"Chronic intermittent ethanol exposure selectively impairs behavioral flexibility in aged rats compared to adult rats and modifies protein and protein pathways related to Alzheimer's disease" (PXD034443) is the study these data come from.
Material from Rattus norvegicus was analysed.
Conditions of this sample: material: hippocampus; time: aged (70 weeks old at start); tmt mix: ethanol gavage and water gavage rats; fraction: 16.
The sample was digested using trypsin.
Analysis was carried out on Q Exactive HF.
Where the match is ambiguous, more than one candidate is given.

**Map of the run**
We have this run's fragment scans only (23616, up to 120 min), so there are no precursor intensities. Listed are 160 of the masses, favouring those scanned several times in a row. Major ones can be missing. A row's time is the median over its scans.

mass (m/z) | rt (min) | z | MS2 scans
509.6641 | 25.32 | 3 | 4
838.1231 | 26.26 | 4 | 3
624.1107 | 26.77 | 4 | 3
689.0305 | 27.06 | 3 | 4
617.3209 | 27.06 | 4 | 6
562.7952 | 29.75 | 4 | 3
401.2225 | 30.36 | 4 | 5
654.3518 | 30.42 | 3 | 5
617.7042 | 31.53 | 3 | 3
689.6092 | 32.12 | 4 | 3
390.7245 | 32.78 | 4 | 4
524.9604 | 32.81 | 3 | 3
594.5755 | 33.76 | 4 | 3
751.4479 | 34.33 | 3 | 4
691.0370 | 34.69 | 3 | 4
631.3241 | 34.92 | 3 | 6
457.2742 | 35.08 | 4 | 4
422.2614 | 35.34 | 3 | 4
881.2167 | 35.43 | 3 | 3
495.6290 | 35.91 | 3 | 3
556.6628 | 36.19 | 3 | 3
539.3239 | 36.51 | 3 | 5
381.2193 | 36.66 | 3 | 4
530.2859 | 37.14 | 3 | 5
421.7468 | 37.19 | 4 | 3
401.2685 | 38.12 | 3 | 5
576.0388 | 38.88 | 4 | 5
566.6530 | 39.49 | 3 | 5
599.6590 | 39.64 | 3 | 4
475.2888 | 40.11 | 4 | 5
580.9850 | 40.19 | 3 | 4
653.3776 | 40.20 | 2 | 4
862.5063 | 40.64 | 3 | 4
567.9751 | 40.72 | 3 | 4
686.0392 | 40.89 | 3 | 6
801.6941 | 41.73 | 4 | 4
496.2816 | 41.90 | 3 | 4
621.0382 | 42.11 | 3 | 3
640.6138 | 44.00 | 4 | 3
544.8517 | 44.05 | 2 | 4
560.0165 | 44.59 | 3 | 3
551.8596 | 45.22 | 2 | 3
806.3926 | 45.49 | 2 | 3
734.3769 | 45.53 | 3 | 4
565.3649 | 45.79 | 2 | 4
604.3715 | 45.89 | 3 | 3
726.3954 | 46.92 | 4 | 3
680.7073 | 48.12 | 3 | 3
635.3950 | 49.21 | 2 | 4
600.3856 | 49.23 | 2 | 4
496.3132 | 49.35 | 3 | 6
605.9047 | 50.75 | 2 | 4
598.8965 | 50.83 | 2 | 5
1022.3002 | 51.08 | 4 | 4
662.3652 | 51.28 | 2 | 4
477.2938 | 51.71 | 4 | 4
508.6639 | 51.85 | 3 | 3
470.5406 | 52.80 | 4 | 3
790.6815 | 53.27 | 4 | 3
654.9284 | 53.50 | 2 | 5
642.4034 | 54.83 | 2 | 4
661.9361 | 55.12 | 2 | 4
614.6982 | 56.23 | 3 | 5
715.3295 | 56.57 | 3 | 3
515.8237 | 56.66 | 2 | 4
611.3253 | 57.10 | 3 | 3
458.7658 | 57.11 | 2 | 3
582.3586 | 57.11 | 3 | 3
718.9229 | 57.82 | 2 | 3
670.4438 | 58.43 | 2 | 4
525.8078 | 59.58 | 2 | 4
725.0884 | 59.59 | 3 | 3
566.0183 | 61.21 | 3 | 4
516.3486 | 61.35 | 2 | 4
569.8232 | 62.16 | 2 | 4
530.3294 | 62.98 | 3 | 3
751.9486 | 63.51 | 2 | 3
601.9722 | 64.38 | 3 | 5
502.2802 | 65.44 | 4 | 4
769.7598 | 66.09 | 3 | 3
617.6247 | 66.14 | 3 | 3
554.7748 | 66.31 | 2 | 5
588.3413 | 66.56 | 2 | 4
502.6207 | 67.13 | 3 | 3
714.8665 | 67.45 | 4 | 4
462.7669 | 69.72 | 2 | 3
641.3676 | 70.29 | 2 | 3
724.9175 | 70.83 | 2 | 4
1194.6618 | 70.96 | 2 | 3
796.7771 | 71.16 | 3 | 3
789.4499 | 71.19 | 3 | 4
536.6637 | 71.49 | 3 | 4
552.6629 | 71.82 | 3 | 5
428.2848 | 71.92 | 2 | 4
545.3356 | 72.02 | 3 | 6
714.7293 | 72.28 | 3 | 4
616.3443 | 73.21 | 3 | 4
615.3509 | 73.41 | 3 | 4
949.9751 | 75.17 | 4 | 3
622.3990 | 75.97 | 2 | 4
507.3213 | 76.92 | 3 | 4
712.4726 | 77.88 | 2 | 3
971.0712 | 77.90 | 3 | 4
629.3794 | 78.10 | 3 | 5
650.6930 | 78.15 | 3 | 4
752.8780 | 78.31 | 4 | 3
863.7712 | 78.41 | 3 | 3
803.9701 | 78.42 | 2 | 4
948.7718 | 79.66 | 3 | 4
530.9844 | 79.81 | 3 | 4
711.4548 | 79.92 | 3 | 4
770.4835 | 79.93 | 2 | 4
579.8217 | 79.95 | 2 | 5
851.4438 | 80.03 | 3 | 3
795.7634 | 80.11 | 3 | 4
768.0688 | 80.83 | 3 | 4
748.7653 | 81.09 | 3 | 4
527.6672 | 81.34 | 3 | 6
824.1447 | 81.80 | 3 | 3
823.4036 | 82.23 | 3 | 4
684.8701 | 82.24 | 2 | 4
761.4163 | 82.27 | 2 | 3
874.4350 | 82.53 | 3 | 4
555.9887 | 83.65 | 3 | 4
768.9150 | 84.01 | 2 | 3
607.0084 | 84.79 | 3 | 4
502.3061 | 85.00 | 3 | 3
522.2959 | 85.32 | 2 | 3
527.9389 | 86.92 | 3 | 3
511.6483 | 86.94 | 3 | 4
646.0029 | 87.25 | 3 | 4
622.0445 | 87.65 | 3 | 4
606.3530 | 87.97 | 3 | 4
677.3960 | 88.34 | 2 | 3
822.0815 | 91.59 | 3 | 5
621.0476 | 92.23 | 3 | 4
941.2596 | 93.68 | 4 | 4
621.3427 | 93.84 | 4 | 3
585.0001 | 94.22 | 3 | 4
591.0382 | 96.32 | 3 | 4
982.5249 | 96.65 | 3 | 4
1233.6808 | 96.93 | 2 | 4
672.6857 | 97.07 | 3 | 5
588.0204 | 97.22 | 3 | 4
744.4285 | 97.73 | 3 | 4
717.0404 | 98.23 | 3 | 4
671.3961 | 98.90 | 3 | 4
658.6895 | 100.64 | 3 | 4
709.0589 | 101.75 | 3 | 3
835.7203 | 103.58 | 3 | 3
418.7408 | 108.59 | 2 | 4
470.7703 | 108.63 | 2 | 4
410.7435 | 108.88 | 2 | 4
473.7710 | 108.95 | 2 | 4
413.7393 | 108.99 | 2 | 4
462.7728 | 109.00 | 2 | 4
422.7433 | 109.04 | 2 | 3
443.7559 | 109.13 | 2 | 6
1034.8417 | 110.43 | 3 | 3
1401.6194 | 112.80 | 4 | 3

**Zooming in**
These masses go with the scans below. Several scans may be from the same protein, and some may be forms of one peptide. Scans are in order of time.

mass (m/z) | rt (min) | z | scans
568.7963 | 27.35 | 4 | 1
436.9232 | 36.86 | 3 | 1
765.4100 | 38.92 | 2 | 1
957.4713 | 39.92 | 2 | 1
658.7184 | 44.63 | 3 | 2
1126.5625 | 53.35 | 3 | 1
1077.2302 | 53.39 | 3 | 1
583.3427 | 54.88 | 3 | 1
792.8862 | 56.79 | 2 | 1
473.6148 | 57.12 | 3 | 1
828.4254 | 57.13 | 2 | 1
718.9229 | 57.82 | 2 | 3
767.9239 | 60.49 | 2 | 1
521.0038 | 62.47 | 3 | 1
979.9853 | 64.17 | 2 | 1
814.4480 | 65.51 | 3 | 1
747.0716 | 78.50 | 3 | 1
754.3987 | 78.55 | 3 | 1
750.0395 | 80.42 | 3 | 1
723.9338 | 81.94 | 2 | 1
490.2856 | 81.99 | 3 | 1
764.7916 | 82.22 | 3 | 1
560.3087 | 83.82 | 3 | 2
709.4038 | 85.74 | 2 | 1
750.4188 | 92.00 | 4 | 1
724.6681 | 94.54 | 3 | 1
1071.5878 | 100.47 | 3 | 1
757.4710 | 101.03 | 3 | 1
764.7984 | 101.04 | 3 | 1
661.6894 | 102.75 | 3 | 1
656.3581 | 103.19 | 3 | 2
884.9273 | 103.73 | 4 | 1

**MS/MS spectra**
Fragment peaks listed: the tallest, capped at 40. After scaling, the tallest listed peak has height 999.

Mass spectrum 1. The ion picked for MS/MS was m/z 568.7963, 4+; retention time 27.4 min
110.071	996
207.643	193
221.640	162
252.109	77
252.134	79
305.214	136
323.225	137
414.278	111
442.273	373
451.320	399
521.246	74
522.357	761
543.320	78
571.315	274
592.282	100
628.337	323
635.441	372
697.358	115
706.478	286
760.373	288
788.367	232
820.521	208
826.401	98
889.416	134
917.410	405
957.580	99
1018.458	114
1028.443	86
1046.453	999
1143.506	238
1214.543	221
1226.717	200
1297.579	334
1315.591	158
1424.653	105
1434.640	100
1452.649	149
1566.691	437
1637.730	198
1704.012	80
Identified fragments: 451.320 [y1 +K(tmtpro)]; 522.357 [y2 +A]; 635.441 [y3 +L]; 706.478 [y4 +A]; 820.521 [y5 +N]; 957.580 [y6 +H]; 1226.717 [y9 +PAT]; 442.273 [b1 +(tmtpro)-H]; 221.640 [b1²⁺]; 571.315 [b2 +E]; 628.337 [b3 +G]; 788.367 [b4 +C(cam)]; 917.410 [b5 +E]; 1046.453 [b6 +E]; 1143.506 [b7 +P]; 1214.543 [b8 +A]; 1315.591 [b9 +T]; 1452.649 [b10 +H]; 1566.691 [b11 +N]; 1637.730 [b12 +A]; 1028.443 [b6-H2O]; 1297.579 [b9-H2O]; 1434.640 [b10-H2O]; 414.278 [a1]; 543.320 [a2]; 760.373 [a4]; 889.416 [a5]; 1018.458 [a6]; 1424.653 [a10]; 252.109 [int(HN)]; 521.246 [int(PATHN)]; 592.282 [int(PATHNA)]; 110.071 [imm(H)]; 305.214 [intact tag]
Top hit: (tmtpro)-HEGC(cam)EEPATHNALAK(tmtpro) 99%

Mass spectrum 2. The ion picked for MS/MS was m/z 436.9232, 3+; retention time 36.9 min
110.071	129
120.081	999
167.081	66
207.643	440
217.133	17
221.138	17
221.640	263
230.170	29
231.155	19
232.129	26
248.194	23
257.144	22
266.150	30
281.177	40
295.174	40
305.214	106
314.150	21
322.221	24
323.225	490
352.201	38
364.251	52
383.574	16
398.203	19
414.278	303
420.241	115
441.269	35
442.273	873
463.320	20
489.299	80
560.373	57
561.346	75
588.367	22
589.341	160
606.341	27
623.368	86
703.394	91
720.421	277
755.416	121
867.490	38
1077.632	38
Identified fragments: none
Top hit: no peptide assigned

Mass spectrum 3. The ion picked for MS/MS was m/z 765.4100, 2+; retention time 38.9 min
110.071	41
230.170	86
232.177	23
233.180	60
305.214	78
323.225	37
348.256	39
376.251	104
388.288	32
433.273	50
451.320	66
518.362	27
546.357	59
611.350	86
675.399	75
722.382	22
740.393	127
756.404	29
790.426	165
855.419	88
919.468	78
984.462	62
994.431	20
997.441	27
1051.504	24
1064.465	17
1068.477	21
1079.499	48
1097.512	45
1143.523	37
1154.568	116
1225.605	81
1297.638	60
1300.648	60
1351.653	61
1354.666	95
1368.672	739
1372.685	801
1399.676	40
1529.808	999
Identified fragments: 451.320 [y1 +K(tmtpro)]; 611.350 [y2 +C(cam)]; 740.393 [y3 +E]; 855.419 [y4 +D]; 984.462 [y5 +E]; 1154.568 [y7 +GL]; 376.251 [b1 +(tmtpro)-A]; 433.273 [b2 +G]; 546.357 [b3 +L]; 675.399 [b4 +E]; 790.426 [b5 +D]; 919.468 [b6 +E]; 1079.499 [b7 +C(cam)]; 722.382 [y3-H2O]; 348.256 [a1]; 518.362 [a3]; 1051.504 [a7]; 756.404 [precursor-H2O²⁺]; 1529.808 [precursor]; 305.214 [intact tag]
Top hit: (tmtpro)-AGLEDEC(cam)K(tmtpro) 99%

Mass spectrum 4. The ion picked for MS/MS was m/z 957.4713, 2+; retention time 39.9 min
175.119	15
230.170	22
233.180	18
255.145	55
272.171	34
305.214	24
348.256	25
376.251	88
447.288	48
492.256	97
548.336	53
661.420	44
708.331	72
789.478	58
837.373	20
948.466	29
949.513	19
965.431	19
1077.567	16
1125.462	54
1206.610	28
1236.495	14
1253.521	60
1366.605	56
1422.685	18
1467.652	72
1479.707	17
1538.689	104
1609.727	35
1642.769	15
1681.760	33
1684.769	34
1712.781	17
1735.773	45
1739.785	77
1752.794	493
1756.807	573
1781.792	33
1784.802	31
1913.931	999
Identified fragments: 175.119 [y1 +R]; 272.171 [y2 +P]; 492.256 [y4 +GY]; 708.331 [y6 +SE]; 837.373 [y7 +E]; 965.431 [y8 +Q]; 1125.462 [y9 +C(cam)]; 1253.521 [y10 +Q]; 1366.605 [y11 +L]; 1467.652 [y12 +T]; 1538.689 [y13 +A]; 376.251 [b1 +(tmtpro)-A]; 447.288 [b2 +A]; 548.336 [b3 +T]; 661.420 [b4 +L]; 789.478 [b5 +Q]; 949.513 [b6 +C(cam)]; 1077.567 [b7 +Q]; 1206.610 [b8 +E]; 1422.685 [b10 +SE]; 1479.707 [b11 +G]; 1642.769 [b12 +Y]; 255.145 [y2-NH3]; 1236.495 [y10-NH3]; 348.256 [a1]; 948.466 [precursor-H2O²⁺]; 1913.931 [precursor]; 305.214 [intact tag]
Top hit: (tmtpro)-AATLQC(cam)QESEGYPR 99%

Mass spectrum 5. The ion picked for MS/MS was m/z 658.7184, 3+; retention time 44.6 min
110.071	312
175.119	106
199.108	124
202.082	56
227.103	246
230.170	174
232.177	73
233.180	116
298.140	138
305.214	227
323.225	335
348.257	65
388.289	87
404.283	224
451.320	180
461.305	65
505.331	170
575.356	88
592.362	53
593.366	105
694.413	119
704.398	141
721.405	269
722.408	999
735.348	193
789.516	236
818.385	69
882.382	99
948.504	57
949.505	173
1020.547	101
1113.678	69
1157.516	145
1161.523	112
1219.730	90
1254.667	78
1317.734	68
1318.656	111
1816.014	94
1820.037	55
Identified fragments: none
Top hit: unidentified

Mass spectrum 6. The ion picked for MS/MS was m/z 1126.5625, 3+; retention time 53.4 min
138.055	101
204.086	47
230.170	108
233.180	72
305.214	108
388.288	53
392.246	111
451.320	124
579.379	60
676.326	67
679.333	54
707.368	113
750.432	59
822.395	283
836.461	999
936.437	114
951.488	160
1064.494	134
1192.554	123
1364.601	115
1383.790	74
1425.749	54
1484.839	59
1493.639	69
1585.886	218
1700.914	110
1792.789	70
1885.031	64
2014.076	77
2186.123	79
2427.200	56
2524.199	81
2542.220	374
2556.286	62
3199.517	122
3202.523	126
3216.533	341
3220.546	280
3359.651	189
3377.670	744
Identified fragments: 451.320 [y1 +K(tmtpro)]; 579.379 [y2 +Q]; 836.461 [y4 +PC(cam)]; 951.488 [y5 +D]; 1383.790 [y6 +K(tmtpro)]; 1484.839 [y7 +T]; 1585.886 [y8 +T]; 1700.914 [y9 +D]; 1885.031 [y11 +AL]; 2014.076 [y12 +E]; 2186.123 [y14 +GD]; 2556.286 [y17 +NQQ]; 392.246 [b1 +(tmtpro)-S]; 707.368 [b3 +WE]; 822.395 [b4 +D]; 936.437 [b5 +N]; 1064.494 [b6 +Q]; 1192.554 [b7 +Q]; 1364.601 [b9 +GD]; 1493.639 [b10 +E]; 1792.789 [b13 +ALD]; 2427.200 [b16 +TTK(tmtpro)]; 2542.220 [b17 +D]; 2524.199 [b17-H2O]; 3377.670 [precursor]; 750.432 [int(DTTK(tmtpro))]; 305.214 [intact tag]
Top hit: (tmtpro)-SWEDNQQGDEALDTTK(tmtpro)DPC(cam)QK(tmtpro) 99%

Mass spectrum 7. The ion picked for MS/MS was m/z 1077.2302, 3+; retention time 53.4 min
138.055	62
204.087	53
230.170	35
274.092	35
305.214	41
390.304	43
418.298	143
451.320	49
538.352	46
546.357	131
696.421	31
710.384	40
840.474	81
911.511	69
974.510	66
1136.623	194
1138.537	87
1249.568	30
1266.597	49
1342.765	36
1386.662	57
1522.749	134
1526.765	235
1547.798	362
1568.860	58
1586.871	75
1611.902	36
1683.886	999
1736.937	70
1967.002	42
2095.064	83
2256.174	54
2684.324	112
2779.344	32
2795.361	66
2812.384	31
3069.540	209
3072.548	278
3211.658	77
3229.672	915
Identified fragments: 451.320 [y1 +K(tmtpro)]; 538.352 [y2 +S]; 696.421 [y4 +SA]; 840.474 [y6 +GS]; 911.511 [y7 +A]; 1136.623 [y9 +PQ]; 1547.798 [y13]; 2256.174 [y19]; 2684.324 [y23]; 2812.384 [y24 +Q]; 418.298 [b1 +(tmtpro)-I]; 546.357 [b2 +Q]; 974.510 [b6]; 1342.765 [b9 +IVR]; 1568.860 [b11 +PE]; 2795.361 [y24-NH3]; 390.304 [a1]; 305.214 [intact tag]
Top hit: (tmtpro)-IQPSEDIVRPENGPEQPQAGSSASK(tmtpro) 90%

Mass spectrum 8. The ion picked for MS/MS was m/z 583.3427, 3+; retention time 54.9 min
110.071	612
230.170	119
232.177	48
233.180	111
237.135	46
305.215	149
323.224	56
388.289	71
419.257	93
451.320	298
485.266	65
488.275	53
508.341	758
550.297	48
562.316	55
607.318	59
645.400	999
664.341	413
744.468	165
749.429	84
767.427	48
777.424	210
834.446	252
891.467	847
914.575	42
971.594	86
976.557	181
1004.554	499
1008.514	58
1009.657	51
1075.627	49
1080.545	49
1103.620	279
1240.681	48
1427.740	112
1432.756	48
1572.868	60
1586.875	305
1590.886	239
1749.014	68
Identified fragments: 451.320 [y1 +K(tmtpro)]; 508.341 [y2 +G]; 645.400 [y3 +H]; 744.468 [y4 +V]; 914.575 [y6 +GL]; 971.594 [y7 +G]; 419.257 [b1 +(tmtpro)-N]; 550.297 [b2 +M]; 607.318 [b3 +G]; 664.341 [b4 +G]; 777.424 [b5 +L]; 834.446 [b6 +G]; 891.467 [b7 +G]; 1004.554 [b8 +L]; 1103.620 [b9 +V]; 1240.681 [b10 +H]; 749.429 [a5]; 976.557 [a8]; 1075.627 [a9]; 237.135 [int(VH)]; 110.071 [imm(H)]; 305.215 [intact tag]
Top hit: (tmtpro)-NMGGLGGLVHGK(tmtpro) 99%

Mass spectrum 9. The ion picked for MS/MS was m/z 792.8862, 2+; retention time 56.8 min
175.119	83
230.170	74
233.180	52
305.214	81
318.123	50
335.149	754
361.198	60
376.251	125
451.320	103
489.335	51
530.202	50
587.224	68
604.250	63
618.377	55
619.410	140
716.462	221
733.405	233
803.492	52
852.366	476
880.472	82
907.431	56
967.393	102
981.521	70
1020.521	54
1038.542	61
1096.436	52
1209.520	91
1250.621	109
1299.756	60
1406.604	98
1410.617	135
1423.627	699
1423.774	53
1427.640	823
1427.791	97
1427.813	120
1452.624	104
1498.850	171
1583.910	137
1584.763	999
Identified fragments: 175.119 [y1 +R]; 335.149 [y2 +C(cam)]; 604.250 [y5 +GPD]; 852.366 [y7 +FT]; 967.393 [y8 +D]; 1096.436 [y9 +E]; 1209.520 [y10 +L]; 376.251 [b1 +(tmtpro)-A]; 489.335 [b2 +L]; 618.377 [b3 +E]; 733.405 [b4 +D]; 880.472 [b5 +F]; 981.521 [b6 +T]; 1038.542 [b7 +G]; 1250.621 [b9 +PD]; 318.123 [y2-NH3]; 530.202 [y4-NH3]; 587.224 [y5-NH3]; 1584.763 [precursor]; 305.214 [intact tag]
Top hit: (tmtpro)-ALEDFTGPDC(cam)R 99%

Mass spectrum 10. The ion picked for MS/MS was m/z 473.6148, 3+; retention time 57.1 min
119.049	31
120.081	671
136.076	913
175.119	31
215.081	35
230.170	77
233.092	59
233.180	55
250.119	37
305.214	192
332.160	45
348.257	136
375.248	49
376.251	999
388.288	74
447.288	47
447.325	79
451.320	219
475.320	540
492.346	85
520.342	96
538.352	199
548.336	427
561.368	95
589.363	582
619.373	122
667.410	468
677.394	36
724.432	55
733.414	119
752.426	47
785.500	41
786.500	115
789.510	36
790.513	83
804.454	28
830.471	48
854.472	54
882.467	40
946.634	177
Identified fragments: 451.320 [y1 +K(tmtpro)]; 520.342 [y2 +S(-h2o)]; 667.410 [y3 +F]; 830.471 [y4 +Y]; 376.251 [b1 +(tmtpro)-A]; 475.320 [b2 +V]; 589.363 [b3 +N]; 752.426 [b4 +Y]; 882.467 [b5-NH3]; 348.257 [a1]; 447.325 [a2]; 561.368 [a3]; 724.432 [a4]; 120.081 [imm(F)]; 136.076 [imm(Y)]; 305.214 [intact tag]
Top hit: (tmtpro)-AVNYFS(-h2o)K(tmtpro) 45%; alternatively none of these 55%

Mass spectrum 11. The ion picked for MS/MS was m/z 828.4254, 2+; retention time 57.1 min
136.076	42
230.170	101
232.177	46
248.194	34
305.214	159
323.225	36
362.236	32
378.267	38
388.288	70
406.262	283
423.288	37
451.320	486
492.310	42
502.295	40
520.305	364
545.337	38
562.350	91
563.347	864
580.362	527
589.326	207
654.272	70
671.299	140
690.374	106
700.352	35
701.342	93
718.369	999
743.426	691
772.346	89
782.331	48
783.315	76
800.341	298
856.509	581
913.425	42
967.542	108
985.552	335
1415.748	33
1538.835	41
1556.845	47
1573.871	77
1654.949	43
Identified fragments: 451.320 [y1 +K(tmtpro)]; 580.362 [y2 +E]; 743.426 [y3 +Y]; 856.509 [y4 +L]; 985.552 [y5 +E]; 406.262 [b1 +(tmtpro)-T]; 520.305 [b2 +N]; 671.299 [b3 +C(triox)]; 800.341 [b4 +E]; 913.425 [b5 +L]; 562.350 [y2-H2O]; 967.542 [y5-H2O]; 502.295 [b2-H2O]; 654.272 [b3-NH3]; 782.331 [b4-H2O]; 783.315 [b4-NH3]; 378.267 [a1]; 492.310 [a2]; 772.346 [a4]; 136.076 [imm(Y)]; 305.214 [intact tag]
Top hit: (tmtpro)-TNC(triox)ELYEK(tmtpro) 90%

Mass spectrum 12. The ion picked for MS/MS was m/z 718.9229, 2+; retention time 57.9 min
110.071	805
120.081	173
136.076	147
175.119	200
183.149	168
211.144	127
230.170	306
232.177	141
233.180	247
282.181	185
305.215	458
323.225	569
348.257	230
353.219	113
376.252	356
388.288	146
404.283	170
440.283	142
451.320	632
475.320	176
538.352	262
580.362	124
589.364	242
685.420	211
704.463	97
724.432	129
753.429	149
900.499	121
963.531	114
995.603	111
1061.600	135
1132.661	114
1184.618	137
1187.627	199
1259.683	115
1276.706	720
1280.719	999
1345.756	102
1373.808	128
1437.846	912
Identified fragments: 451.320 [y1 +K(tmtpro)]; 538.352 [y2 +S]; 685.420 [y3 +F]; 1061.600 [y6 +VNY]; 376.252 [b1 +(tmtpro)-A]; 475.320 [b2 +V]; 589.364 [b3 +N]; 348.257 [a1]; 120.081 [imm(F)]; 136.076 [imm(Y)]; 305.215 [intact tag]
Top hit: (tmtpro)-AVNYFSK(tmtpro) 99%

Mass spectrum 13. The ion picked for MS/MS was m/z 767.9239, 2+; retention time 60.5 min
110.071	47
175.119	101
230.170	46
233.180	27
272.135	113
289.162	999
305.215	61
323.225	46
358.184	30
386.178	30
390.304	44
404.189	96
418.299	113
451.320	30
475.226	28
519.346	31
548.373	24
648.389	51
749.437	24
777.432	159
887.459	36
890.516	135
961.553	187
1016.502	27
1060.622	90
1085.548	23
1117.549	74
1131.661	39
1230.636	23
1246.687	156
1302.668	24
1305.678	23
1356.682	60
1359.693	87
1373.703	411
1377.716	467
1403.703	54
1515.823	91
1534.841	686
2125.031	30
Identified fragments: 175.119 [y1 +R]; 289.162 [y2 +N]; 404.189 [y3 +N(deam)]; 475.226 [y4 +A]; 887.459 [y8]; 1016.502 [y9 +E]; 1117.549 [y10 +T]; 418.299 [b1 +(tmtpro)-L]; 519.346 [b2 +T]; 648.389 [b3 +E]; 777.432 [b4 +E]; 890.516 [b5 +L]; 961.553 [b6 +A]; 1060.622 [b7 +V]; 1131.661 [b8 +A]; 1246.687 [b9 +N(deam)]; 272.135 [y2-NH3]; 386.178 [y3-H2O]; 390.304 [a1]; 749.437 [a4]; 1534.841 [precursor]; 305.215 [intact tag]
Top hit: (tmtpro)-LTEELAVAN(deam)NR 99%

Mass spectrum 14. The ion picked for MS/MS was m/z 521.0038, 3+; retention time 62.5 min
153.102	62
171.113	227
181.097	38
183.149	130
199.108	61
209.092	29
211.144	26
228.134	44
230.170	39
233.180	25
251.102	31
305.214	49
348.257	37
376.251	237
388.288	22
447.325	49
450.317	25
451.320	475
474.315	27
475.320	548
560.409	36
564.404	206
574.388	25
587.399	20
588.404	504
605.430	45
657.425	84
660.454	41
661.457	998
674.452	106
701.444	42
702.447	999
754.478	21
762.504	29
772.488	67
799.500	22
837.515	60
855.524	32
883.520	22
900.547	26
Identified fragments: 451.320 [y1 +K(tmtpro)]; 564.404 [y2 +I]; 661.457 [y3 +P]; 762.504 [y4 +T]; 376.251 [b1 +(tmtpro)-A]; 475.320 [b2 +V]; 588.404 [b3 +L]; 702.447 [b4 +N]; 799.500 [b5 +P]; 900.547 [b6 +T]; 883.520 [b6-NH3]; 348.257 [a1]; 447.325 [a2]; 560.409 [a3]; 674.452 [a4]; 171.113 [int(PT-CO)]; 181.097 [int(PT-H2O)]; 183.149 [int(PI-CO)]; 199.108 [int(PT)]; 211.144 [int(PI)]; 228.134 [int(LN)]; 305.214 [intact tag]
Top hit: (tmtpro)-AVLNPTPIK(tmtpro) 99%

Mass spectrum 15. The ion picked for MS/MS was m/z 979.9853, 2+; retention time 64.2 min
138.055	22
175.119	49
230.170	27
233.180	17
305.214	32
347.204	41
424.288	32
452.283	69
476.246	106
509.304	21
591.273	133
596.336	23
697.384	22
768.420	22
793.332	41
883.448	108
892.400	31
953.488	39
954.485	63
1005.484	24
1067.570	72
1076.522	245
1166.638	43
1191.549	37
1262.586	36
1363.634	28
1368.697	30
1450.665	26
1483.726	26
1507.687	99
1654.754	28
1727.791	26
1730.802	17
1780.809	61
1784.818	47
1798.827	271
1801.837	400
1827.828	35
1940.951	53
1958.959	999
Identified fragments: 175.119 [y1 +R]; 347.204 [y3 +AT]; 476.246 [y4 +E]; 591.273 [y5 +D]; 793.332 [y7 +SD]; 892.400 [y8 +V]; 1005.484 [y9 +L]; 1076.522 [y10 +A]; 1191.549 [y11 +D]; 1262.586 [y12 +A]; 1363.634 [y13 +T]; 1450.665 [y14 +S]; 1507.687 [y15 +G]; 452.283 [b1 +(tmtpro)-F]; 509.304 [b2 +G]; 596.336 [b3 +S]; 697.384 [b4 +T]; 768.420 [b5 +A]; 883.448 [b6 +D]; 954.485 [b7 +A]; 1067.570 [b8 +L]; 1166.638 [b9 +V]; 1368.697 [b11 +SD]; 1483.726 [b12 +D]; 424.288 [a1]; 1958.959 [precursor]; 305.214 [intact tag]
Top hit: (tmtpro)-FGSTADALVSDDEATR 99%

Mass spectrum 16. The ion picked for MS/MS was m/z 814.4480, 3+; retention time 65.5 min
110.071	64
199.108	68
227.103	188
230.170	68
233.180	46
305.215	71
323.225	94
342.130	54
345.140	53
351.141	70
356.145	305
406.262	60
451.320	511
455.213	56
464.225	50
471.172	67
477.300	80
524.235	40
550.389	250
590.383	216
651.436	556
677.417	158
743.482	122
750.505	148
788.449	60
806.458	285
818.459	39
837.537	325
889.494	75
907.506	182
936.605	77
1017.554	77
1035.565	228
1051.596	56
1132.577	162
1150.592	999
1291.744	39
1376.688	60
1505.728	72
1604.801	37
Identified fragments: 451.320 [y1 +K(tmtpro)]; 550.389 [y2 +V]; 651.436 [y3 +T]; 750.505 [y4 +V]; 837.537 [y5 +S]; 936.605 [y6 +V]; 1291.744 [y9 +PEE]; 406.262 [b1 +(tmtpro)-T]; 477.300 [b2 +A]; 590.383 [b3 +L]; 677.417 [b4 +S]; 806.458 [b5 +E]; 907.506 [b6 +T]; 1035.565 [b7 +Q]; 1150.592 [b8 +D]; 1376.688 [b10 +PE]; 1505.728 [b11 +E]; 1604.801 [b12 +V]; 788.449 [b5-H2O]; 889.494 [b6-H2O]; 1017.554 [b7-H2O]; 1132.577 [b8-H2O]; 199.108 [int(PE-CO)]; 227.103 [int(PE)]; 342.130 [int(DPE)]; 345.140 [int(TQD)]; 356.145 [int(PEE)]; 455.213 [int(PEEV)]; 471.172 [int(DPEE)]; 305.215 [intact tag]
Top hit: (tmtpro)-TALSETQDPEEVSVTVK(tmtpro) 99%

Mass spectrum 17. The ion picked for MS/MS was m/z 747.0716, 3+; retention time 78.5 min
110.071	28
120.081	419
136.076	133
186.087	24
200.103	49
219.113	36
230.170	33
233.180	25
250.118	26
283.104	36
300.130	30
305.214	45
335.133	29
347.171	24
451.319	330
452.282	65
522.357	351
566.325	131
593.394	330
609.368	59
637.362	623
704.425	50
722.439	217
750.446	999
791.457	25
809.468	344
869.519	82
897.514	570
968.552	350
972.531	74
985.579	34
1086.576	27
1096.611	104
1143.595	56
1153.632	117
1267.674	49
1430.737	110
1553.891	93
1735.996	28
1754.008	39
Identified fragments: 451.319 [y1 +K(tmtpro)]; 522.357 [y2 +A]; 593.394 [y3 +A]; 722.439 [y4 +E]; 809.468 [y5 +S]; 972.531 [y6 +Y]; 1086.576 [y7 +N]; 1143.595 [y8 +G]; 452.282 [b1 +(tmtpro)-F]; 566.325 [b2 +N]; 637.362 [b3 +A]; 750.446 [b4 +L]; 897.514 [b5 +F]; 968.552 [b6 +A]; 1096.611 [b7 +Q]; 1153.632 [b8 +G]; 1267.674 [b9 +N]; 1430.737 [b10 +Y]; 704.425 [y4-H2O]; 791.457 [y5-H2O]; 609.368 [a3]; 869.519 [a5]; 186.087 [int(NA)]; 200.103 [int(AQ)]; 219.113 [int(FA)]; 300.130 [int(QGN)]; 335.133 [int(GNY)]; 347.171 [int(FAQ)]; 120.081 [imm(F)]; 136.076 [imm(Y)]; 305.214 [intact tag]
Top hit: (tmtpro)-FNALFAQGNYSEAAK(tmtpro) 99%

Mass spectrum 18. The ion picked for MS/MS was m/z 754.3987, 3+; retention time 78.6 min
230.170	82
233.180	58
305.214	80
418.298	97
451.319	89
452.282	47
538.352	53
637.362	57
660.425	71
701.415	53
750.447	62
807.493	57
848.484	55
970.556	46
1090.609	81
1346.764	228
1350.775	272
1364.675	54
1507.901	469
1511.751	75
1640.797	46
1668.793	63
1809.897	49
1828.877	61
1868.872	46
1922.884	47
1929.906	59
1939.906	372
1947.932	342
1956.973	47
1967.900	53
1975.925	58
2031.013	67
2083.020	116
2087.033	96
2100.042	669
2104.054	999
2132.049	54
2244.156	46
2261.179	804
Identified fragments: 451.319 [y1 +K(tmtpro)]; 1364.675 [y10]; 1511.751 [y11 +F]; 1809.897 [y14 +NAL]; 452.282 [b1 +(tmtpro)-F]; 637.362 [b3 +NA]; 750.447 [b4 +L]; 1668.793 [b12]; 1640.797 [a12]; 2261.179 [precursor]; 305.214 [intact tag]
Top hit: (tmtpro)-FNALFAQGNYSEAAK(tmtpro) and a sodium ion in place of a proton (+21.982 Da), position not fixed by the fragments 40%; alternatively none of these 60%

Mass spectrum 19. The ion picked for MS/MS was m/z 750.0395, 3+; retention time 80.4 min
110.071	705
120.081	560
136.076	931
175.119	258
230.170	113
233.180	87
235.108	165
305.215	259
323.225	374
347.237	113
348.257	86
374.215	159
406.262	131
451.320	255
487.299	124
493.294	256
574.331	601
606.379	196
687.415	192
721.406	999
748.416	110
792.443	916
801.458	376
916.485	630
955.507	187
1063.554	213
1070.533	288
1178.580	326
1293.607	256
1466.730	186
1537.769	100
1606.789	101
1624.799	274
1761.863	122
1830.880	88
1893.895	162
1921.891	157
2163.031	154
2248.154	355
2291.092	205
Identified fragments: 175.119 [y1 +R]; 374.215 [y3 +AQ]; 487.299 [y4 +L]; 574.331 [y5 +S]; 687.415 [y6 +I]; 801.458 [y7 +N]; 916.485 [y8 +D]; 1063.554 [y9 +F]; 1178.580 [y10 +N(deam)]; 1293.607 [y11 +D]; 406.262 [b1 +(tmtpro)-T]; 493.294 [b2 +S]; 606.379 [b3 +I]; 721.406 [b4 +D]; 792.443 [b5 +A]; 955.507 [b6 +Y]; 1070.533 [b7 +D]; 235.108 [int(AY)]; 120.081 [imm(F)]; 136.076 [imm(Y)]; 305.215 [intact tag]
Top hit: (tmtpro)-TSIDAYDN(deam)FDNISLAQR 99%

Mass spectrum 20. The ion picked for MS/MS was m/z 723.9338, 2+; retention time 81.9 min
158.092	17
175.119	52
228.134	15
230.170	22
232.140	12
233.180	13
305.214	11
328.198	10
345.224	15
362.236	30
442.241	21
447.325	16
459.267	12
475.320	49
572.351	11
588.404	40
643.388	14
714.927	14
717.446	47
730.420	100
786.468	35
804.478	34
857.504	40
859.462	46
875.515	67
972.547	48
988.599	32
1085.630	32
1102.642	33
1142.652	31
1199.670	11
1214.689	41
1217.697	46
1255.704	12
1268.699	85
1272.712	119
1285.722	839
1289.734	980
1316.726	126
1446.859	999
Identified fragments: 175.119 [y1 +R]; 232.140 [y2 +G]; 345.224 [y3 +L]; 459.267 [y4 +N]; 572.351 [y5 +L]; 643.388 [y6 +A]; 730.420 [y7 +S]; 859.462 [y8 +E]; 972.547 [y9 +I]; 1085.630 [y10 +L]; 362.236 [b1 +(tmtpro)-G]; 475.320 [b2 +L]; 588.404 [b3 +I]; 717.446 [b4 +E]; 804.478 [b5 +S]; 875.515 [b6 +A]; 988.599 [b7 +L]; 1102.642 [b8 +N]; 158.092 [y1-NH3]; 328.198 [y3-NH3]; 442.241 [y4-NH3]; 786.468 [b5-H2O]; 857.504 [b6-H2O]; 447.325 [a2]; 714.927 [precursor-H2O²⁺]; 1446.859 [precursor]; 305.214 [intact tag]
Top hit: (tmtpro)-GLIESALNLGR 99%

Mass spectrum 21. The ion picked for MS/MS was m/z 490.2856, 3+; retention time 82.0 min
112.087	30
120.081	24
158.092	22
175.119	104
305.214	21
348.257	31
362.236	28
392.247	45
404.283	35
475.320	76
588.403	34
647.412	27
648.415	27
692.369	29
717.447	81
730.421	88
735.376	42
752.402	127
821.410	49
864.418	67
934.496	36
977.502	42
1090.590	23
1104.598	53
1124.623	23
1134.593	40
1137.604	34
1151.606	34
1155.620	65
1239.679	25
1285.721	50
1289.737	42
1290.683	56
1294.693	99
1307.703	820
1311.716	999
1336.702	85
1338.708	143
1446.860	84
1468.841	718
Identified fragments: 175.119 [y1 +R]; 730.421 [y7]; 362.236 [b1 +(tmtpro)-G]; 475.320 [b2 +L]; 588.403 [b3 +I]; 1124.623 [b8]; 158.092 [y1-NH3]; 864.418 [y8-NH3]; 977.502 [y9-NH3]; 1090.590 [y10-NH3]; 1468.841 [precursor]; 112.087 [imm(R-NH3)]; 305.214 [intact tag]
Top hit: (tmtpro)-GLIESALNLGR with a sodium ion in place of a proton (+21.982 Da); the site is not settled 40%; alternatively none of these 60%

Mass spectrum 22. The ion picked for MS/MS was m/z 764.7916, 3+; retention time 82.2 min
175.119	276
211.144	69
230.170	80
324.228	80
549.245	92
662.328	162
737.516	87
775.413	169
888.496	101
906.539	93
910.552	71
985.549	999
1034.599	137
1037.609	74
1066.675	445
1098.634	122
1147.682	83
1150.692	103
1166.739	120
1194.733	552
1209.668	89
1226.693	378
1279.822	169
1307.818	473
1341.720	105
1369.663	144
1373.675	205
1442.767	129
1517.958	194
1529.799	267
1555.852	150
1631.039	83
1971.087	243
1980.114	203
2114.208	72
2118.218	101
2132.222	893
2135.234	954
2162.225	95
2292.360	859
Identified fragments: 175.119 [y1 +R]; 549.245 [y4 +VC(cam)D]; 662.328 [y5 +I]; 775.413 [y6 +I]; 888.496 [y7 +L]; 985.549 [y8 +P]; 1098.634 [y9 +L]; 1226.693 [y10 +Q]; 1341.720 [y11 +D]; 1442.767 [y12 +T]; 1555.852 [y13 +L]; 737.516 [b1 +(tmtpro)-K(tmtpro)]; 1066.675 [b4 +LTD]; 1194.733 [b5 +Q]; 1307.818 [b6 +L]; 1517.958 [b8 +PL]; 1631.039 [b9 +I]; 1209.668 [y10-NH3]; 1166.739 [a5]; 1279.822 [a6]; 2292.360 [precursor]; 211.144 [int(LP)]; 324.228 [int(LPL)]
Top hit: (tmtpro)-K(tmtpro)LTDQLPLIIVC(cam)DR 99%

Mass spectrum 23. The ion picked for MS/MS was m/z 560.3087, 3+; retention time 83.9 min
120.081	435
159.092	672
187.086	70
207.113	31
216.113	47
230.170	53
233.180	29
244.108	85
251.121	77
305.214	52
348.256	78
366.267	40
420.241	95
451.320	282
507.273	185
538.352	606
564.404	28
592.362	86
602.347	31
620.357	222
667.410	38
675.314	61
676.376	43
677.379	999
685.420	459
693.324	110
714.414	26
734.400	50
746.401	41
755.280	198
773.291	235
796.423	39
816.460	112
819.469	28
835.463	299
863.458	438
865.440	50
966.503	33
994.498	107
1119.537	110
Identified fragments: 451.320 [y1 +K(tmtpro)]; 538.352 [y2 +S]; 685.420 [y3 +F]; 816.460 [y4 +M]; 420.241 [b1 +(tmtpro)-D]; 507.273 [b2 +S]; 620.357 [b3 +I]; 677.379 [b4 +G]; 863.458 [b5 +W]; 994.498 [b6 +M]; 667.410 [y3-H2O]; 602.347 [b3-H2O]; 592.362 [a3]; 835.463 [a5]; 966.503 [a6]; 216.113 [int(GW-CO)]; 244.108 [int(GW)]; 120.081 [imm(F)]; 159.092 [imm(W)]; 305.214 [intact tag]
Top hit: (tmtpro)-DSIGWMFSK(tmtpro) 99%

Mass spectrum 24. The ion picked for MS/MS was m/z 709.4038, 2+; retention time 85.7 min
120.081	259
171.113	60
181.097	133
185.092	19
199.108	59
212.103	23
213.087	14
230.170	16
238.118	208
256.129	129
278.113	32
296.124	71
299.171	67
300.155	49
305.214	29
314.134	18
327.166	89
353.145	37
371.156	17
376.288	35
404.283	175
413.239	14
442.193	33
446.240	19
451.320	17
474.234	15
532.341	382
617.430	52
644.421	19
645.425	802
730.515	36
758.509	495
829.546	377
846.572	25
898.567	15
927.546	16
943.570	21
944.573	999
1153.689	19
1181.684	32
Identified fragments: none
Top hit: no reliable match

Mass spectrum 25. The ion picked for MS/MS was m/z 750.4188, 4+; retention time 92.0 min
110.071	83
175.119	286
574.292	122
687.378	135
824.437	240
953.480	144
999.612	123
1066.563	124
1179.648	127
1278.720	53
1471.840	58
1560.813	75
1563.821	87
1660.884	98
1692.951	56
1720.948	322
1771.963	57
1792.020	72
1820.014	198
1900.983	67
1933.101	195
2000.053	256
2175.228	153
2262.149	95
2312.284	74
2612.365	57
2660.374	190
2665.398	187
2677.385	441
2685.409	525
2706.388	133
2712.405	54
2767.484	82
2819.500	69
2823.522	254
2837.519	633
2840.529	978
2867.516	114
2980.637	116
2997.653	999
Identified fragments: none
Top hit: none found

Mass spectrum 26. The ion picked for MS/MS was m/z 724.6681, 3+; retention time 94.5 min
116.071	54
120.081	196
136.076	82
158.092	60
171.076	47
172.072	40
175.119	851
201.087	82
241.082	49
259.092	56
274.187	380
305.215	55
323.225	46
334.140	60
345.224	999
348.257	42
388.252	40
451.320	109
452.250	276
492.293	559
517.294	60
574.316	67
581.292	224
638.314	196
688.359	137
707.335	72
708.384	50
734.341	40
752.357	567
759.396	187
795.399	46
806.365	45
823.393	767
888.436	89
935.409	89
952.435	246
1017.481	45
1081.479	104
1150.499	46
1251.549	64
Identified fragments: 175.119 [y1 +R]; 274.187 [y2 +V]; 345.224 [y3 +A]; 492.293 [y4 +F]; 452.250 [b1 +(tmtpro)-M(ox)]; 581.292 [b2 +E]; 638.314 [b3 +G]; 752.357 [b4 +N]; 823.393 [b5 +A]; 952.435 [b6 +E]; 1081.479 [b7 +E]; 158.092 [y1-NH3]; 517.294 [b2-CH4SO]; 574.316 [b3-CH4SO]; 688.359 [b4-CH4SO]; 734.341 [b4-H2O]; 759.396 [b5-CH4SO]; 806.365 [b5-NH3]; 888.436 [b6-CH4SO]; 935.409 [b6-NH3]; 1017.481 [b7-CH4SO]; 1150.499 [b8-H2O]; 1251.549 [b9-H2O]; 795.399 [a5]; 172.072 [int(GN)]; 201.087 [int(AE)]; 241.082 [int(EE-H2O)]; 259.092 [int(EE)]; 120.081 [imm(F)]; 305.215 [intact tag]
Top hit: (tmtpro)-M(ox)EGNAEESTLFC(triox)FAVR 85%; alternatively none of these 15%

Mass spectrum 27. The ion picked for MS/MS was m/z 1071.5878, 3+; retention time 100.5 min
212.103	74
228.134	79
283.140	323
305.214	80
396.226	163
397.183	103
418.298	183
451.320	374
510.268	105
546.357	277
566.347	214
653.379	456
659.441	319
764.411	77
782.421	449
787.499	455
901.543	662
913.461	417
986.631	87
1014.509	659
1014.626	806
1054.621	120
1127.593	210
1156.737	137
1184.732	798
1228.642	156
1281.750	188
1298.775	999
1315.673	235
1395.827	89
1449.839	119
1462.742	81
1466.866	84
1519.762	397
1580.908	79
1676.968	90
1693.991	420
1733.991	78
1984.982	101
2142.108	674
Identified fragments: 451.320 [y1 +K(tmtpro)]; 566.347 [y2 +D]; 653.379 [y3 +S]; 782.421 [y4 +E]; 913.461 [y5 +M]; 1014.509 [y6 +T]; 1127.593 [y7 +L]; 1228.642 [y8 +T]; 1315.673 [y9 +S]; 1462.742 [y10 +F]; 1519.762 [y11 +G]; 2142.108 [y17]; 418.298 [b1 +(tmtpro)-L]; 546.357 [b2 +Q]; 659.441 [b3 +L]; 787.499 [b4 +Q]; 901.543 [b5 +N]; 1014.626 [b6 +L]; 1184.732 [b8 +GI]; 1298.775 [b9 +N]; 1395.827 [b10 +P]; 1466.866 [b11 +A]; 1580.908 [b12 +N]; 1693.991 [b13 +I]; 764.411 [y4-H2O]; 1054.621 [b7-NH3]; 1281.750 [b9-NH3]; 1449.839 [b11-NH3]; 1676.968 [b13-NH3]; 1733.991 [b14-NH3]; 986.631 [a6]; 1156.737 [a8]; 212.103 [int(NP)]; 228.134 [int(NL)]; 283.140 [int(NPA)]; 396.226 [int(INPA)]; 397.183 [int(NPAN)]; 305.214 [intact tag]
Top hit: (tmtpro)-LQLQNLGINPANIGFSTLTMESDK(tmtpro) 99%

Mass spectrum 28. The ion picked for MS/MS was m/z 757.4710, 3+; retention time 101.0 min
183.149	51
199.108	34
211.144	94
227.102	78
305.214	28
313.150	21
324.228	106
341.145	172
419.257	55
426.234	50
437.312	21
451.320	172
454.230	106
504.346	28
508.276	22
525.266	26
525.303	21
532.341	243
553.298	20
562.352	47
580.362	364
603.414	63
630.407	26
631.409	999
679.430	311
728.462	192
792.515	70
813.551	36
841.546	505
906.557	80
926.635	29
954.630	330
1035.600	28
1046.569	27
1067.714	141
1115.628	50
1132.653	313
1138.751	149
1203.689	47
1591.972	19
Identified fragments: 451.320 [y1 +K(tmtpro)]; 580.362 [y2 +E]; 679.430 [y3 +V]; 792.515 [y4 +L]; 906.557 [y5 +N]; 1035.600 [y6 +E]; 1132.653 [y7 +P]; 1203.689 [y8 +A]; 419.257 [b1 +(tmtpro)-N]; 532.341 [b2 +L]; 631.409 [b3 +V]; 728.462 [b4 +P]; 841.546 [b5 +L]; 954.630 [b6 +L]; 1067.714 [b7 +L]; 1138.751 [b8 +A]; 1591.972 [b12]; 562.352 [y2-H2O]; 1115.628 [y7-NH3]; 504.346 [a2]; 603.414 [a3]; 813.551 [a5]; 926.635 [a6]; 183.149 [int(PL-CO)]; 199.108 [int(PE-CO)]; 211.144 [int(PL)]; 227.102 [int(PE)]; 324.228 [int(PLL)]; 341.145 [int(PEN)]; 437.312 [int(PLLL)]; 454.230 [int(PENL)]; 553.298 [int(PENLV)]; 305.214 [intact tag]
Top hit: (tmtpro)-NLVPLLLAPENLVEK(tmtpro) 99%

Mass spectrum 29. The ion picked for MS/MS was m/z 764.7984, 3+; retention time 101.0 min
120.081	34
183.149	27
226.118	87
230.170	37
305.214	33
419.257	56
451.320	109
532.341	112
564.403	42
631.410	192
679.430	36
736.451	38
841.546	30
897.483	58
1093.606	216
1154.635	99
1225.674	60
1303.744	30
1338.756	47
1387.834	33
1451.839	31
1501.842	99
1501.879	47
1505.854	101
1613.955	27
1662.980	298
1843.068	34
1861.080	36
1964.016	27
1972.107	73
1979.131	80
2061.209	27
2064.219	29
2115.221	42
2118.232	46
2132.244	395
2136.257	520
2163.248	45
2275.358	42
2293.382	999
Relative to scan 28, this peptide measures about 21.98 Da heavier. Recurring here: that scan's b1, b2, b3, b5, y1 and y3. Shifted by that mass: scan 28's b12 to 1613.955, y7 to 1154.635, y8 to 1225.674.
Identified fragments: 451.320 [y1 +K(tmtpro)]; 679.430 [y3 +VE]; 1154.635 [y7]; 1225.674 [y8 +A]; 1338.756 [y9 +L]; 1451.839 [y10 +L]; 419.257 [b1 +(tmtpro)-N]; 532.341 [b2 +L]; 631.410 [b3 +V]; 841.546 [b5 +PL]; 1613.955 [b12]; 305.214 [intact tag]
Top hit: (tmtpro)-NLVPLLLAPENLVEK(tmtpro) with a sodium ion in place of a proton (+21.982 Da); the site is not settled 90%

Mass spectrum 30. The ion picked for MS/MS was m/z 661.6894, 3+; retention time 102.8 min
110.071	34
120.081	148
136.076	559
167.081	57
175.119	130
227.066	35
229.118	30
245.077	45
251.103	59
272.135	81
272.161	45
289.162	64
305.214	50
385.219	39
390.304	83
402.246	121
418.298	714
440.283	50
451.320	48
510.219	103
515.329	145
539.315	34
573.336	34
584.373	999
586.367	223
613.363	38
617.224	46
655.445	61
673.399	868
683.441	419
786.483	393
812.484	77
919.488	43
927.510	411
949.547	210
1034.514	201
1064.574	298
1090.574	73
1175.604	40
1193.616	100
Identified fragments: 175.119 [y1 +R]; 289.162 [y2 +N]; 402.246 [y3 +L]; 515.329 [y4 +I]; 586.367 [y5 +A]; 673.399 [y6 +S]; 786.483 [y7 +L]; 949.547 [y8 +Y]; 1064.574 [y9 +D]; 1193.616 [y10 +E]; 418.298 [b1 +(tmtpro)-L]; 919.488 [b5]; 1034.514 [b6 +D]; 272.135 [y2-NH3]; 385.219 [y3-NH3]; 1175.604 [y10-H2O]; 390.304 [a1]; 227.066 [int(ED-H2O)]; 229.118 [int(VE)]; 245.077 [int(ED)]; 272.161 [int(LSA)]; 617.224 [int(P(ox)C(cam)VED)]; 136.076 [imm(Y)]; 305.214 [intact tag]
Top hit: (tmtpro)-LP(ox)C(cam)VEDYLSAILNR 75%; alternatively none of these 25%

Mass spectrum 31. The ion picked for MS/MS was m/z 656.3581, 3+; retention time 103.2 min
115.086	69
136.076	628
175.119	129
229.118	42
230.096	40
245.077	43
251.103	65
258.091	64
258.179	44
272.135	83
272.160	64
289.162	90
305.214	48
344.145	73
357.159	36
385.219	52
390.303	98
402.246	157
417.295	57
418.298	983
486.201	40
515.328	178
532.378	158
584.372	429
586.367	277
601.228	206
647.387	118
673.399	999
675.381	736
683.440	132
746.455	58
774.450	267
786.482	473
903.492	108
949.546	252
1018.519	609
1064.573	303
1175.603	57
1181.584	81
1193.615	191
Identified fragments: 175.119 [y1 +R]; 289.162 [y2 +N]; 402.246 [y3 +L]; 515.328 [y4 +I]; 586.367 [y5 +A]; 673.399 [y6 +S]; 786.482 [y7 +L]; 949.546 [y8 +Y]; 1064.573 [y9 +D]; 1193.615 [y10 +E]; 418.298 [b1 +(tmtpro)-L]; 675.381 [b3 +PC(cam)]; 774.450 [b4 +V]; 903.492 [b5 +E]; 1018.519 [b6 +D]; 1181.584 [b7 +Y]; 272.135 [y2-NH3]; 385.219 [y3-NH3]; 1175.603 [y10-H2O]; 390.303 [a1]; 647.387 [a3]; 746.455 [a4]; 229.118 [int(VE)]; 230.096 [int(PC(cam)-CO)]; 245.077 [int(ED)]; 258.091 [int(PC(cam))]; 272.160 [int(LSA)]; 344.145 [int(VED)]; 357.159 [int(PC(cam)V)]; 486.201 [int(PC(cam)VE)]; 601.228 [int(PC(cam)VED)]; 136.076 [imm(Y)]; 305.214 [intact tag]
Top hit: (tmtpro)-LPC(cam)VEDYLSAILNR 99%

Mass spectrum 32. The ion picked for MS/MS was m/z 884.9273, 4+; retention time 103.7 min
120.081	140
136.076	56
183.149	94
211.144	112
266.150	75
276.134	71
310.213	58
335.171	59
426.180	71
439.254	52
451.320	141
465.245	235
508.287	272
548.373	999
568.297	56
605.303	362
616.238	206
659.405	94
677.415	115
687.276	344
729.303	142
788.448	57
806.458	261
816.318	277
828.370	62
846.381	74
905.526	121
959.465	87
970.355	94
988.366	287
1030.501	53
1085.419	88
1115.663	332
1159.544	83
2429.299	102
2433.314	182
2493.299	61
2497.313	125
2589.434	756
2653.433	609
Identified fragments: 451.320 [y1 +K(tmtpro)]; 548.373 [y2 +P]; 677.415 [y3 +E]; 806.458 [y4 +E]; 905.526 [y5 +V]; 1115.663 [y7 +PL]; 465.245 [b1 +(tmtpro)-C(cam)]; 616.238 [b2 +C(triox)]; 687.276 [b3 +A]; 816.318 [b4 +E]; 988.366 [b6 +GD]; 1085.419 [b7 +P]; 659.405 [y3-H2O]; 788.448 [y4-H2O]; 970.355 [b6-H2O]; 183.149 [int(PL-CO)]; 211.144 [int(PL)]; 266.150 [int(PPA)]; 276.134 [int(FQ)]; 310.213 [int(PLV)]; 426.180 [int(PPAC(cam))]; 439.254 [int(PLVE)]; 568.297 [int(PLVEE)]; 120.081 [imm(F)]; 136.076 [imm(Y)]
Top hit: (tmtpro)-C(cam)C(triox)AEGDPPAC(cam)YGTVLAEFQPLVEEPK(tmtpro) 40%; alternatively none of these 60%

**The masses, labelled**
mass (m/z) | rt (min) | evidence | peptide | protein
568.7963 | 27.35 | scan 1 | (tmtpro)-HEGC(cam)EEPATHNALAK(tmtpro) | Cltc
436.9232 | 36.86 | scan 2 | unknown | -
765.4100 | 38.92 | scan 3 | (tmtpro)-AGLEDEC(cam)K(tmtpro) | Mia3
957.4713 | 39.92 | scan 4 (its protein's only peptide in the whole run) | (tmtpro)-AATLQC(cam)QESEGYPR | Jam3 (rests on one peptide)
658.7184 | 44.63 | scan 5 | unknown | -
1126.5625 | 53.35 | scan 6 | (tmtpro)-SWEDNQQGDEALDTTK(tmtpro)DPC(cam)QK(tmtpro) | Spock2
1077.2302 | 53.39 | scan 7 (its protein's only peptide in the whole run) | (tmtpro)-IQPSEDIVRPENGPEQPQAGSSASK(tmtpro) | Slc6a1 (rests on one peptide)
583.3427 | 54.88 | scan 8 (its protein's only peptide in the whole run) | (tmtpro)-NMGGLGGLVHGK(tmtpro) | Otud7a (rests on one peptide)
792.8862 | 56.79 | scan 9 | (tmtpro)-ALEDFTGPDC(cam)R | Mia3
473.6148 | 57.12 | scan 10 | (tmtpro)-AVNYFS(-h2o)K(tmtpro) (only a guess) | Cltc, if the peptide is right
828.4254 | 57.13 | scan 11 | (tmtpro)-TNC(triox)ELYEK(tmtpro) | Alb
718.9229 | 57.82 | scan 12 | (tmtpro)-AVNYFSK(tmtpro) | Cltc
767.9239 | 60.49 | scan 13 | (tmtpro)-LTEELAVAN(deam)NR | Rufy3
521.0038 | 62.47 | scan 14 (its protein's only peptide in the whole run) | (tmtpro)-AVLNPTPIK(tmtpro) | Rhog (rests on one peptide)
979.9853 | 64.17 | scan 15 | (tmtpro)-FGSTADALVSDDEATR | Mia3
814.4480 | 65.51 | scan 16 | (tmtpro)-TALSETQDPEEVSVTVK(tmtpro) | Cltc
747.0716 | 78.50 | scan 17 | (tmtpro)-FNALFAQGNYSEAAK(tmtpro) | Cltc
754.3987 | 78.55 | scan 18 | (tmtpro)-FNALFAQGNYSEAAK(tmtpro), carrying a sodium ion in place of a proton (+21.982 Da) at an undetermined site (only a guess) | Cltc, if the peptide is right
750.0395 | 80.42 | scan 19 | (tmtpro)-TSIDAYDN(deam)FDNISLAQR | Cltc
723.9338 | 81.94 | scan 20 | (tmtpro)-GLIESALNLGR | Rufy3
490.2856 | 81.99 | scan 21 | (tmtpro)-GLIESALNLGR with a sodium ion in place of a proton (+21.982 Da) (unlocalised) (only a guess) | Rufy3, if the peptide is right
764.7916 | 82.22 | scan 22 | (tmtpro)-K(tmtpro)LTDQLPLIIVC(cam)DR | Cltc
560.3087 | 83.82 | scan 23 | (tmtpro)-DSIGWMFSK(tmtpro) | Spock2
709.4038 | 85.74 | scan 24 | unknown | -
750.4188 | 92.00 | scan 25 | unknown | -
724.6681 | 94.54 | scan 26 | (tmtpro)-M(ox)EGNAEESTLFC(triox)FAVR | Cltc
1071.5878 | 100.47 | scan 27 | (tmtpro)-LQLQNLGINPANIGFSTLTMESDK(tmtpro) | Cltc
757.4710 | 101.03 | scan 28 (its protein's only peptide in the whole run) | (tmtpro)-NLVPLLLAPENLVEK(tmtpro) | Atl2 (rests on one peptide)
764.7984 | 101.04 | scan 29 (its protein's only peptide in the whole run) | (tmtpro)-NLVPLLLAPENLVEK(tmtpro) with a sodium ion in place of a proton (+21.982 Da); the site is not settled | Atl2 (rests on one peptide)
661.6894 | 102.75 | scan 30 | (tmtpro)-LP(ox)C(cam)VEDYLSAILNR (uncertain) | Alb, if the peptide is right
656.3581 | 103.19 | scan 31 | (tmtpro)-LPC(cam)VEDYLSAILNR | Alb
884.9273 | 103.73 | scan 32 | (tmtpro)-C(cam)C(triox)AEGDPPAC(cam)YGTVLAEFQPLVEEPK(tmtpro) (only a guess) | Alb, if the peptide is right

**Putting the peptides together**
- Scans 1, 12, 16, 17, 19, 22, 26 and 27: 8 peptides of Clathrin heavy chain 1 (Cltc, P11442). These scans cover residues 13-36, 206-221, 368-382, 767-780, 867-881, 977-993, 1435-1441 and 1482-1498 of its 1675 residues. Scans 10 and 18 may belong here too.
- Scans 3, 9 and 15: 3 peptides of MIA SH3 domain ER export factor 3 (Mia3, A0ABK0LMS4). These scans cover residues 52-62, 277-292 and 1573-1580 of its 1968 residues.
- Scans 6 and 23: 2 peptides of SPARC/osteonectin, cwcv and kazal like domains proteoglycan 2 (Spock2, A0ABK0M3A9). These scans cover residues 72-92 and 247-255 of its 464 residues.
- Scans 11 and 31: 2 peptides of Albumin (Alb, P02770). These scans cover residues 414-421 and 470-483 of its 608 residues. Scans 30 and 32 may belong here too.
- Scans 13 and 20: 2 peptides of Protein RUFY3 (Rufy3, Q5FVJ0). These scans cover residues 82-92 and 295-305 of its 469 residues. Scan 21 may belong here too.